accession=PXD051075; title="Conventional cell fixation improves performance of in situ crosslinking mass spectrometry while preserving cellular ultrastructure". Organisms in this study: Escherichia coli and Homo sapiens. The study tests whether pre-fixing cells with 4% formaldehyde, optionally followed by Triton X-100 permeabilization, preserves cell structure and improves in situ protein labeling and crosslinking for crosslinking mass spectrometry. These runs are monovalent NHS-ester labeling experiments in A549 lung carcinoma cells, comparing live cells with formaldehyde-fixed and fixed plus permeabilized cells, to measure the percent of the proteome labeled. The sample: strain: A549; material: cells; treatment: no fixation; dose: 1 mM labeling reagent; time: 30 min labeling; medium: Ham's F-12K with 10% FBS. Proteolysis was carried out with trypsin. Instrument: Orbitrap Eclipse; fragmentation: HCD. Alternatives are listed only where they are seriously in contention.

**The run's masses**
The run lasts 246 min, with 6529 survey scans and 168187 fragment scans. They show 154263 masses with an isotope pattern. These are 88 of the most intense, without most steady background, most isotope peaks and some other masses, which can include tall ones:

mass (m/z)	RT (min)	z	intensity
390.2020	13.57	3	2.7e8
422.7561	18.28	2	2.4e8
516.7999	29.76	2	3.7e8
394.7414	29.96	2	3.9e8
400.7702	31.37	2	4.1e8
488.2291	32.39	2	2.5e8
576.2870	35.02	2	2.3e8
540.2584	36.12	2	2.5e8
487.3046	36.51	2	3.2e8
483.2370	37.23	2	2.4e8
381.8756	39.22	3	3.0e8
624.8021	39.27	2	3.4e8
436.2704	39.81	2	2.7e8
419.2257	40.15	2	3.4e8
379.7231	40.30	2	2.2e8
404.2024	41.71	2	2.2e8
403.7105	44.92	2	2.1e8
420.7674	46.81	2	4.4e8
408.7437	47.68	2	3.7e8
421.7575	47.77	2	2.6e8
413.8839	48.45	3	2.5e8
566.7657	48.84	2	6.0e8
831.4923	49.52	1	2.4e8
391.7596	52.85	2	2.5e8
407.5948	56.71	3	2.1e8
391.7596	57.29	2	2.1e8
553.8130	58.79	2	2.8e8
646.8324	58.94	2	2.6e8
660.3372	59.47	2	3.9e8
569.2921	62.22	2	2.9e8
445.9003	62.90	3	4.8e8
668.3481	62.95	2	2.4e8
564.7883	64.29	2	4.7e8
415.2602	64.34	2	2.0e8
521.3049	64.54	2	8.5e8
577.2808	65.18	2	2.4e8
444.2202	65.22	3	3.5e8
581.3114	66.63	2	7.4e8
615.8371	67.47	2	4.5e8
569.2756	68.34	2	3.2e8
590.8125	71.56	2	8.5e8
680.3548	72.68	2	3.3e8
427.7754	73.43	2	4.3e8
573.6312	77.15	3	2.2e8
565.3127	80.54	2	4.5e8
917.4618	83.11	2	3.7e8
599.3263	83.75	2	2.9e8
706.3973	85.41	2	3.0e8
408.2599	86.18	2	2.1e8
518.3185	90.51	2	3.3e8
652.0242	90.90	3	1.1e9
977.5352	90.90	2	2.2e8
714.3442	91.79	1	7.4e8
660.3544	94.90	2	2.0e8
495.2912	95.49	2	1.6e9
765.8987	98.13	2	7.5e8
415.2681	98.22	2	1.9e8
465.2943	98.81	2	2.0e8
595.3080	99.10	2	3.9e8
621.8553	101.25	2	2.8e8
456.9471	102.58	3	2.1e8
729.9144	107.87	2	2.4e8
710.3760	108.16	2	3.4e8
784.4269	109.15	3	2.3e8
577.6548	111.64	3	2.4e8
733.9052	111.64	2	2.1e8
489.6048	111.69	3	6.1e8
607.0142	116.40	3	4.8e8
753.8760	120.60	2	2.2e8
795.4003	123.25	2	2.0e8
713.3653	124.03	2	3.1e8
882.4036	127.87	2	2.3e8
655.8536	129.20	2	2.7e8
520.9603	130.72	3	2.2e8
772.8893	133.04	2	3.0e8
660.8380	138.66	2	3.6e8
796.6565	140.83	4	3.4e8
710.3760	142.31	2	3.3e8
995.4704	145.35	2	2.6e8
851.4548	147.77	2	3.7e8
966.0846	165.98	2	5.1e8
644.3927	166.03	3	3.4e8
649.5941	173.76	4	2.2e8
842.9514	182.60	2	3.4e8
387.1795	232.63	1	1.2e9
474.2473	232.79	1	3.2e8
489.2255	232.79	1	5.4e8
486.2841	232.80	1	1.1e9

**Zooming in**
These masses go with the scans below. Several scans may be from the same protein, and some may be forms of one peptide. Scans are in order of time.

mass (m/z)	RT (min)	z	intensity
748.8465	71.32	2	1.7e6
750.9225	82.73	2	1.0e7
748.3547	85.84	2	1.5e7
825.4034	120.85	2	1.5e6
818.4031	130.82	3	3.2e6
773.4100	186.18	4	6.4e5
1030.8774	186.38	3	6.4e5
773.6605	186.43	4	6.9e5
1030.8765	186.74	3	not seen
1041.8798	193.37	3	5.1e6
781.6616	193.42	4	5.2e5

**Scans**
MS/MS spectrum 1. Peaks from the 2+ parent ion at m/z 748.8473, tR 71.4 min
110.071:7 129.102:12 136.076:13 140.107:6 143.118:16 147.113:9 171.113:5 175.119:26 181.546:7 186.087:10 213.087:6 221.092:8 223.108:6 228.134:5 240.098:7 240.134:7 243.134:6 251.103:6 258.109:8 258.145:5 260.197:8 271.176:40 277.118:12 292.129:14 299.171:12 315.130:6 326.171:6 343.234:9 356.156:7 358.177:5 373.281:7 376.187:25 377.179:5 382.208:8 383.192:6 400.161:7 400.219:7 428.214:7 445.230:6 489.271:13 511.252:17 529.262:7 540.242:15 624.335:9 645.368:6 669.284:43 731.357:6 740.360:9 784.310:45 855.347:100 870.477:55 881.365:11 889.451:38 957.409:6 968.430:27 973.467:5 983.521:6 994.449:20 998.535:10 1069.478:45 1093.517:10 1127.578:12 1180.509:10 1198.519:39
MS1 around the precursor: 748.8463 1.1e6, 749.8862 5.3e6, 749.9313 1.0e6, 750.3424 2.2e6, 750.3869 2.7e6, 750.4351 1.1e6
Match: AGGIETIAN(deam)EYSDR [near certain, 99%]
Annotated peaks:
855.35: y7
1069.48: y9
784.31: y6
669.28: y5
271.18: a4
1198.52: y10
968.43: y8
175.12: y1
511.25: b6-H2O
143.12: internal GI-CO
540.24: y4
136.08: Imm-Y
299.17: b4
186.09: b3
1180.51: y10-H2O
624.34: b7-H2O
400.22: a5
428.21: b5
529.26: b6
223.11: internal YS-CO
251.10: internal YS
243.13: internal IE
228.13: internal GGI
377.18: y3
171.11: internal GI

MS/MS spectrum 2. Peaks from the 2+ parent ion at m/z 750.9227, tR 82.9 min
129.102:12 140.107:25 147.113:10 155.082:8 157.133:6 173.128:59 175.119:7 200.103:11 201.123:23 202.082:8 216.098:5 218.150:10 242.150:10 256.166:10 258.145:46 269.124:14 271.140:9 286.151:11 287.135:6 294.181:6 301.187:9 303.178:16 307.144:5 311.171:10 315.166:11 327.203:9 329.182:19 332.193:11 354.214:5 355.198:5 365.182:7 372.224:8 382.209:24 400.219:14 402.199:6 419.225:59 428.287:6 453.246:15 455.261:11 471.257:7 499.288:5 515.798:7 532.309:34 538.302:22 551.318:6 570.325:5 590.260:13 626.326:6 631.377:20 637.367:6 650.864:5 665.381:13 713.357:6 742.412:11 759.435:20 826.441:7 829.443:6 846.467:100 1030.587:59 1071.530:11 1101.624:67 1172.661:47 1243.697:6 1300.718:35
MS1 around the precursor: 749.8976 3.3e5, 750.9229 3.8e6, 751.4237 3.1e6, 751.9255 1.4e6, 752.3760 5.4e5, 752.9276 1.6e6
Match: SIGAAAK(prop)SQVISNAK [very likely, 90%]
Annotated peaks:
846.47: y8
1101.62: y10
173.13: a2
1030.59: y9
419.23: y4
1172.66: y11
258.15: b3
1300.72: y13
532.31: y5
382.21: b5-H2O
201.12: b2
759.44: y7
631.38: y6
329.18: b4
453.25: b6-H2O
400.22: b5
129.10: y1-H2O
200.10: internal GAA
315.17: y3-NH3
332.19: y3
742.41: b8
218.15: y2
256.17: internal AK(prop)
311.17: b4-H2O
242.15: internal IGA
147.11: y1
327.20: internal AAK(prop)
271.14: internal GAAA
301.19: a4
372.22: a5
202.08: internal SN
471.26: b6
515.80: y9(2+)
637.37: b7-H2O
829.44: y8-NH3
551.32: y10(2+)
1243.70: y12
402.20: y4-NH3
499.29: internal K(prop)SQV
650.86: y13(2+)
216.10: internal SQ

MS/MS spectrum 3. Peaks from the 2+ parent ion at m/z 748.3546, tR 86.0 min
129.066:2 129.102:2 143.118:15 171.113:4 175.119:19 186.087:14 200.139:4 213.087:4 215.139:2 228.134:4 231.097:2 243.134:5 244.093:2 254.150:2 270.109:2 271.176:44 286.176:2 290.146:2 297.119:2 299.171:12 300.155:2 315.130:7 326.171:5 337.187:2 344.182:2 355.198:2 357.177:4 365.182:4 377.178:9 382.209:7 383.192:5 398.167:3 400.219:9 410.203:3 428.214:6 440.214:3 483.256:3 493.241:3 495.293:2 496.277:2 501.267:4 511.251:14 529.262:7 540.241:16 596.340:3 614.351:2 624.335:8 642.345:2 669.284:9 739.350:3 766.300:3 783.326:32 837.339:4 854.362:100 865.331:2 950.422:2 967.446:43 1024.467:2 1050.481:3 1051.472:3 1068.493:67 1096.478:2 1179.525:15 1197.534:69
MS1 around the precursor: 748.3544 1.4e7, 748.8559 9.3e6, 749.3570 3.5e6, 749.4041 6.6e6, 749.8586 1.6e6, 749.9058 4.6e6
Against scan 1, the neutral mass is about 0.99 Da lighter. Shared peaks include that scan's b3, b4, b5, b6, y1, y3, y4 and y5. Shifted by that mass: that scan's y6 to 783.33, y7 to 854.36, y8 to 967.45, y9 to 1068.49, y10 to 1197.53.
Match: AGGIETIANEYSDR [near certain, 99%]
Annotated peaks:
854.36: y7
1197.53: y10
1068.49: y9
271.18: a4
967.45: y8
783.33: y6
175.12: y1
540.24: y4
143.12: internal GI-CO
1179.53: y10-H2O
511.25: b6-H2O
186.09: b3
299.17: b4
669.28: y5
400.22: a5
377.18: y3
624.34: b7-H2O
529.26: b6
315.13: internal ANE
428.21: b5
243.13: internal IE
326.17: internal IET-H2O
228.13: internal GGI
357.18: internal GGIE
171.11: internal GI
213.09: internal ET-H2O
837.34: y7-NH3
501.27: a6
410.20: b5-H2O
1050.48: y9-H2O
766.30: y6-NH3
1051.47: y9-NH3
739.35: precursor-H2O(2+)
215.14: internal TI
642.35: b7
290.15: y2
129.07: b2
297.12: internal ANE-H2O
614.35: a7
344.18: internal IET
300.16: internal GIE
244.09: internal NE
286.18: internal TIA
950.42: y8-NH3
231.10: internal ET

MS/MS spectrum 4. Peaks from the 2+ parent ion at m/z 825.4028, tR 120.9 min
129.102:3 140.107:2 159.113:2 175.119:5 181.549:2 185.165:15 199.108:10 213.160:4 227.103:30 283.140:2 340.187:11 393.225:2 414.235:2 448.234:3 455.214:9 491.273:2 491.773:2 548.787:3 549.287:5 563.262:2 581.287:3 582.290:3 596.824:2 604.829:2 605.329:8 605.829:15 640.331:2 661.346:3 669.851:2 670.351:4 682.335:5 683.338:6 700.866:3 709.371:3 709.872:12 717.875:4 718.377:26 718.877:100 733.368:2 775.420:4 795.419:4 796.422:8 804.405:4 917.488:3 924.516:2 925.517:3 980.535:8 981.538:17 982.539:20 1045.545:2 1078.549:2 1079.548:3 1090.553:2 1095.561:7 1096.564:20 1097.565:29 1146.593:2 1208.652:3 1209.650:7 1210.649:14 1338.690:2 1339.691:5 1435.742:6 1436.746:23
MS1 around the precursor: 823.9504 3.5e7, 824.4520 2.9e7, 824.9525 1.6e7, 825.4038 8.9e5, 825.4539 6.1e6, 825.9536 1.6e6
Match: SVMDATQIAGLN(deam)C(cam)LR [very likely, 90%]
Annotated peaks:
175.12: y1
804.41: y7
448.23: y3
917.49: y8
733.37: y6
563.26: y4
1146.59: y10
1045.55: y9
159.11: a2

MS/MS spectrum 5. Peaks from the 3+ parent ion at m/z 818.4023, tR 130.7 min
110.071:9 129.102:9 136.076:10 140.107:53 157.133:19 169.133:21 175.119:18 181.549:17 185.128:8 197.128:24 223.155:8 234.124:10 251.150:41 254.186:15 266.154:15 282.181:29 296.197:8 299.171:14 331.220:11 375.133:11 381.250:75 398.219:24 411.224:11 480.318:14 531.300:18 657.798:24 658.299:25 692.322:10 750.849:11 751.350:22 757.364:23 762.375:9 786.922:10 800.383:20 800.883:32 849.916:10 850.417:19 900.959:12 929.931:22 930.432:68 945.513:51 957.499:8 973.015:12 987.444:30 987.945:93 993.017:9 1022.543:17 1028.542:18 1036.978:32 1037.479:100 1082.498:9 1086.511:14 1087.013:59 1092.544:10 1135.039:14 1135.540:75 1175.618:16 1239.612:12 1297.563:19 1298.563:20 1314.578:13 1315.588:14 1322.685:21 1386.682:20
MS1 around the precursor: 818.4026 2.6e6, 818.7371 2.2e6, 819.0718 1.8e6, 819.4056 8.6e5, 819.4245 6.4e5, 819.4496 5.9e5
Match: K(prop)PVVDC(cam)VVSVPC(cam)FYTDAERR [likely, 80%]; else (prop)-KPVVDC(cam)VVSVPC(cam)FYTDAERR [long shot, 10%]
Annotated peaks for the leading candidate:
381.25: b3
1036.98: y17(2+)
800.88: y13(2+)+i
987.44: y16(2+)
282.18: b2
658.30: y10(2+)+i
657.80: y10(2+)
929.93: y15(2+)
1298.56: y10-NH3+i
800.38: y13(2+)
157.13: a1
1297.56: y10-NH3
850.42: y14(2+)+i
175.12: y1
531.30: y4
266.15: y4(2+)
254.19: a2
1315.59: y10+i
1086.51: y18(2+)
1135.04: y19(2+)
480.32: b4
1314.58: y10
331.22: y2
750.85: y12(2+)
411.22: internal PVVD
375.13: internal VDC(cam)
849.92: y14(2+)
136.08: Imm-Y
296.20: internal PVV

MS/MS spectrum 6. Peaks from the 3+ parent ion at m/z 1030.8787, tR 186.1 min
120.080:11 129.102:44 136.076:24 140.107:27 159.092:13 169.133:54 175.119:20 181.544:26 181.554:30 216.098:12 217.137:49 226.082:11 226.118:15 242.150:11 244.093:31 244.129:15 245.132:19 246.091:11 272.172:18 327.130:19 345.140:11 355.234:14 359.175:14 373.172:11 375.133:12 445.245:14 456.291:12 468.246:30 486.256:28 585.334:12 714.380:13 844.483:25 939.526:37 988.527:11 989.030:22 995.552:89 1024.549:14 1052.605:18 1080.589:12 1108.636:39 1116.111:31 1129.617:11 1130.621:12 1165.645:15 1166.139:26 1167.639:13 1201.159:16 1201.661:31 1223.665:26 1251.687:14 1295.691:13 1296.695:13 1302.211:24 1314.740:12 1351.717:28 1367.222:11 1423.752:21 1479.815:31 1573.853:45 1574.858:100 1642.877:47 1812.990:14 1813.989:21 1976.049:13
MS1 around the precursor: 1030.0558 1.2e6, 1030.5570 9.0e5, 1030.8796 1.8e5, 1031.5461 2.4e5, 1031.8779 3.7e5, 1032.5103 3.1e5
Match: LMNETTAVALAYGIYKQDLPALEEK(prop)PR [very likely, 90%]
Annotated peaks:
995.55: y8
217.14: a2
1642.88: y13
1108.64: y9
1479.82: y12
1201.66: y21(2+)+i
1116.11: y19(2+)
244.09: internal NE
1351.72: y11
1166.14: y20(2+)+i
1223.67: y10
136.08: Imm-Y
1302.21: y23(2+)
989.03: y16(2+)+i
1423.75: y25(2+)
1813.99: y15+i
175.12: y1
327.13: internal NET-H2O
245.13: b2
272.17: y2
1201.16: y21(2+)
1165.65: y20(2+)
1812.99: y15
1251.69: y22(2+)
355.23: internal AVAL
359.18: b3
1976.05: y16
714.38: y5
1080.59: y18(2+)
456.29: y3
585.33: y4
375.13: internal MNE
216.10: internal NE-CO
345.14: internal NET
246.09: internal MN
226.08: internal NE-H2O
988.53: y16(2+)
242.15: internal AVA

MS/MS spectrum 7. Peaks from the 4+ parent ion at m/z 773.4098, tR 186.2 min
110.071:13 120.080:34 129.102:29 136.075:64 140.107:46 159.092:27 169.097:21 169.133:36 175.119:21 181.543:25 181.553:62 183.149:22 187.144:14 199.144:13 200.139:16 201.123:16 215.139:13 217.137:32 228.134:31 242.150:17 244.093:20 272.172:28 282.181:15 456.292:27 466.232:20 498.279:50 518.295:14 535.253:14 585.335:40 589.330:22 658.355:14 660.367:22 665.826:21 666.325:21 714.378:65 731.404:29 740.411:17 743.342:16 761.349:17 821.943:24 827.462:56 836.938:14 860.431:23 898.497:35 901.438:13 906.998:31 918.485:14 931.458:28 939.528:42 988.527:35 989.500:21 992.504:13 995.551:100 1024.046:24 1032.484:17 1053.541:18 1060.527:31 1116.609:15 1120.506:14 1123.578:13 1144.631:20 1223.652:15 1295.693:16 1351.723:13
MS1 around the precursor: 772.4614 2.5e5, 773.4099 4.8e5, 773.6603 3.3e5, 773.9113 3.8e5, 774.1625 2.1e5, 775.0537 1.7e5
Same neutral mass as scan 6, in a different charge state and at about the same time. Recurring here: scan 6's y2, y3, y4, y5, y8, y10, y11 and y16(2+).
Match: LMNETTAVALAYGIYKQDLPALEEK(prop)PR [very likely, 90%]
Annotated peaks:
995.55: y8
714.38: y5
136.08: Imm-Y
827.46: y6
498.28: y8(2+)
585.34: y4
898.50: y7
988.53: y16(2+)
217.14: a2
907.00: y15(2+)
731.40: y12-H2O(2+)
931.46: b9
272.17: y2
456.29: y3
821.94: y13(2+)
1024.05: y17(2+)
169.10: internal PA
175.12: y1
244.09: internal NE
242.15: internal AVA
740.41: y12(2+)
761.35: b7
743.34: b7-H2O
1223.65: y10
282.18: internal K(prop)P
535.25: internal YKQD
1351.72: y11
1123.58: b21-H2O(2+)

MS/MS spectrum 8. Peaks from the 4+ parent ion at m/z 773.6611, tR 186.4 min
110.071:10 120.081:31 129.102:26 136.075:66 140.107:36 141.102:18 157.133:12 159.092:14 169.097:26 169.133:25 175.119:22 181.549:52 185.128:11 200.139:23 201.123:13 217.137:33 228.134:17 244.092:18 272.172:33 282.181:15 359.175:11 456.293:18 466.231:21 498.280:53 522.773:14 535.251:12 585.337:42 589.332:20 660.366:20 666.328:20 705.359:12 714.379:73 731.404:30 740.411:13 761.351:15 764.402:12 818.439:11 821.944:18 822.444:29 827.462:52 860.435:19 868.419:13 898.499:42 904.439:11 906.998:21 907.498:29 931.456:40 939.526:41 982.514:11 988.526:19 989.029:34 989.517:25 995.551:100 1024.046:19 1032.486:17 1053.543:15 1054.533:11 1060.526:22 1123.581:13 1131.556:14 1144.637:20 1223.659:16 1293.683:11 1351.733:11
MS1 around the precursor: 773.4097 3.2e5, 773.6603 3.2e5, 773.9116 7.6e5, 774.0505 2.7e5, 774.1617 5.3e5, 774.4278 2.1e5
Match: LMNETTAVALAYGIYKQDLPALEEK(prop)PR selected as M+1 [very likely, 90%]
Annotated peaks:
995.55: y8
714.38: y5
136.08: Imm-Y
498.28: y8(2+)
827.46: y6
898.50: y7
585.34: y4
931.46: b9
989.03: y16(2+)+i
217.14: a2
272.17: y2
731.40: y12-H2O(2+)
822.44: y13(2+)+i
907.50: y15(2+)+i
169.10: internal PA
175.12: y1
907.00: y15(2+)
1024.05: y17(2+)
988.53: y16(2+)
456.29: y3
141.10: internal PA-CO
821.94: y13(2+)
244.09: internal NE
1223.66: y10
761.35: b7
282.18: internal K(prop)P
740.41: y12(2+)
1123.58: b21-H2O(2+)
157.13: internal AL-CO
535.25: internal YKQD
185.13: internal AL
1351.73: y11
1293.68: y23-NH3(2+)
359.18: b3

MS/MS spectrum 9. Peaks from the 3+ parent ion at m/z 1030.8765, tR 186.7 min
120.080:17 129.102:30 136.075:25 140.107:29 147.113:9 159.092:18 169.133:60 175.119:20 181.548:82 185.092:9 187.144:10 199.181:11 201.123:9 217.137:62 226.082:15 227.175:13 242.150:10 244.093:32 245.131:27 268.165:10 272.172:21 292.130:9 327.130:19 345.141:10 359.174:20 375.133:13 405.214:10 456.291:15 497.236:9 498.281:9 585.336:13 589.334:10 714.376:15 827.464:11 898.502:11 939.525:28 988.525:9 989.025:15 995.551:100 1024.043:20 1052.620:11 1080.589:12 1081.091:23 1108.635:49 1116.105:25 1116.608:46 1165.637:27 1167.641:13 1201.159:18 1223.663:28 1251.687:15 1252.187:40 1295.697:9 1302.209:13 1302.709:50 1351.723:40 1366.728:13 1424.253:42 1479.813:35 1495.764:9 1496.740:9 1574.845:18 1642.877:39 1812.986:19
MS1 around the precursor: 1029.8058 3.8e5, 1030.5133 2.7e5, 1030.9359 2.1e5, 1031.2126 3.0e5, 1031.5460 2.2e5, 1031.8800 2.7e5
The same neutral mass as scan 7, at another charge and at about the same time. Recurring here: scan 7's y6, y7, y8, y8(2+), y10, y11, y16(2+) and y17(2+).
Match: LMNETTAVALAYGIYKQDLPALEEK(prop)PR [very likely, 90%]
Annotated peaks:
995.55: y8
217.14: a2
1108.64: y9
1116.61: y19(2+)+i
1351.72: y11
1252.19: y22(2+)+i
1642.88: y13
1479.81: y12
244.09: internal NE
1223.66: y10
1165.64: y20(2+)
245.13: b2
136.08: Imm-Y
1116.11: y19(2+)
1081.09: y18(2+)+i
272.17: y2
175.12: y1
359.17: b3
1024.04: y17(2+)
327.13: internal NET-H2O
1812.99: y15
1201.16: y21(2+)
456.29: y3
989.03: y16(2+)+i
1251.69: y22(2+)
714.38: y5
226.08: internal NE-H2O
1302.21: y23(2+)
375.13: internal MNE
1366.73: y24(2+)
585.34: y4
1080.59: y18(2+)
827.46: y6
898.50: y7
405.21: internal LAYG
345.14: internal NET
242.15: internal AVA
497.24: internal YGIY
988.53: y16(2+)
498.28: y8(2+)
292.13: internal AYG

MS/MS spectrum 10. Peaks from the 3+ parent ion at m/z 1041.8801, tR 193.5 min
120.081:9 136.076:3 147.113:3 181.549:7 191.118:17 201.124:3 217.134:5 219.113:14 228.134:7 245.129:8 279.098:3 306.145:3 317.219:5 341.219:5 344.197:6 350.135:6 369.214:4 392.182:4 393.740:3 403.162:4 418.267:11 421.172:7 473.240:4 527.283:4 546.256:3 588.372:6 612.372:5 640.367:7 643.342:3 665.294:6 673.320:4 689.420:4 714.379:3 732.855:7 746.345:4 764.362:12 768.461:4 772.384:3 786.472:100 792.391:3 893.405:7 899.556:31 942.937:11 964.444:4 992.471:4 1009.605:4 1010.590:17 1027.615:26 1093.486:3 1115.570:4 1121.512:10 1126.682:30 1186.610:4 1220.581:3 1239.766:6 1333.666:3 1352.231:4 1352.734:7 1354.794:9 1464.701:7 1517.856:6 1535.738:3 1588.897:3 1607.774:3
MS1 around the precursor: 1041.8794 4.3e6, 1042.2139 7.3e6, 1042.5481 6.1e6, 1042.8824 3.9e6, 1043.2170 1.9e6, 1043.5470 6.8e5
Match: AFSDPFVEAEKSNLAYDIVQLPTGLTGIK [near certain, 99%]
Annotated peaks:
786.47: y8
899.56: y9
1126.68: y11
1027.62: y10
191.12: a2
1010.59: y10-NH3
219.11: b2
764.36: b7
942.94: b17(2+)
418.27: y4
120.08: Imm-F
1354.79: y13
245.13: internal PF
421.17: b4
228.13: internal NL
1352.73: y25(2+)+i
893.41: b8
1517.86: y14
344.20: internal PFV
1239.77: y12
350.14: internal FSD
588.37: y6
665.29: b6
341.22: internal IVQ
217.13: internal PF-CO
317.22: y3
403.16: b4-H2O
964.44: b9
527.28: internal PTGLTG
689.42: y7
473.24: internal PFVE
1009.61: y10-H2O
392.18: internal YDI
673.32: internal PFVEAE
369.21: internal LPTG
768.46: y8-H2O
746.35: b7-H2O
1352.23: y25(2+)
1093.49: b10
136.08: Imm-Y
1588.90: y15
306.15: b3
201.12: y4-NH3(2+)
147.11: y1
279.10: internal YD
1535.74: b14
393.74: y8(2+)

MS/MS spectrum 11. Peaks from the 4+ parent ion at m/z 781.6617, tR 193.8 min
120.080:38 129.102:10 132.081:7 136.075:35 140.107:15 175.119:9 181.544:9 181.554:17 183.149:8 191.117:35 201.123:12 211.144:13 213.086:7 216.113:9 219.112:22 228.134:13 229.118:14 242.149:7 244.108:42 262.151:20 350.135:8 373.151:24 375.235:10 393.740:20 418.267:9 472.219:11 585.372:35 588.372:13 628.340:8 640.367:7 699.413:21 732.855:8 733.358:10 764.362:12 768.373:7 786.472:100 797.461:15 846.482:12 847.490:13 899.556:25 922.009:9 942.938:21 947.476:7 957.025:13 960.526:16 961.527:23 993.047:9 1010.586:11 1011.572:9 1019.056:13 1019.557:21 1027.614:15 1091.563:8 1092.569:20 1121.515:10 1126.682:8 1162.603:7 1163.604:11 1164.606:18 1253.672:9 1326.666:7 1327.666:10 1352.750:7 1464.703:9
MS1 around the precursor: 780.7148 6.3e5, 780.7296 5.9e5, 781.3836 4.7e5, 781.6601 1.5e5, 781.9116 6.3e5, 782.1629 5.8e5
The same neutral mass as scan 10, at another charge and at about the same time. Recurring here: scan 10's b17(2+), y4, y6, y8, y8(2+), y9, y10 and y11.
Match: AFSDPFVEAEKSNLAYDIVQLPTGLTGIK [very likely, 90%]
Annotated peaks:
786.47: y8
120.08: Imm-F
191.12: a2
136.08: Imm-Y
899.56: y9
219.11: b2
942.94: b17(2+)
393.74: y8(2+)
1027.61: y10
588.37: y6
764.36: b7
201.12: y4-NH3(2+)
1010.59: y10-NH3
129.10: y1-H2O
418.27: y4
350.14: internal FSD
1126.68: y11
768.37: b14(2+)
Probably co-isolated: GWEVVESDLYAMNFNPIISR, 3+, precursor 780.72. Ions: y1 175.12, b2 244.11, y2 262.15, b3 373.15, y3 375.24, b4 472.22, y5 585.37, y6 699.41, y7 846.48, y8 960.53, y9 1091.56, y10 1162.60

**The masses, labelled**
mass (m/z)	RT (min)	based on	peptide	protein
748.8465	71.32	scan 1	AGGIETIAN(deam)EYSDR	HSPA4
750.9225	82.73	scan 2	SIGAAAK(prop)SQVISNAK	HSPA4
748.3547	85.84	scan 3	AGGIETIANEYSDR	HSPA4
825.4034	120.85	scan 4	SVMDATQIAGLN(deam)C(cam)LR	HSPA4
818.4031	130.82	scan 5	K(prop)PVVDC(cam)VVSVPC(cam)FYTDAERR (site uncertain)	HSPA4
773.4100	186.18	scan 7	LMNETTAVALAYGIYKQDLPALEEK(prop)PR	HSPA4
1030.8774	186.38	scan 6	LMNETTAVALAYGIYKQDLPALEEK(prop)PR	HSPA4
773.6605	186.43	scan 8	LMNETTAVALAYGIYKQDLPALEEK(prop)PR selected as M+1	HSPA4
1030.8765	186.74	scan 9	LMNETTAVALAYGIYKQDLPALEEK(prop)PR	HSPA4
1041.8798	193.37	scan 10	AFSDPFVEAEKSNLAYDIVQLPTGLTGIK	HSPA4
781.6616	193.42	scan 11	AFSDPFVEAEKSNLAYDIVQLPTGLTGIK	HSPA4

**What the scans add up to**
- Scans 1, 2, 3, 4, 5, 6, 7, 8, 9, 10 and 11: 6 peptides of Heat shock 70 kDa protein 4 (HSPA4, P34932). These scans cover residues 20-33, 47-61, 74-102 and 135-196 of its 840 residues.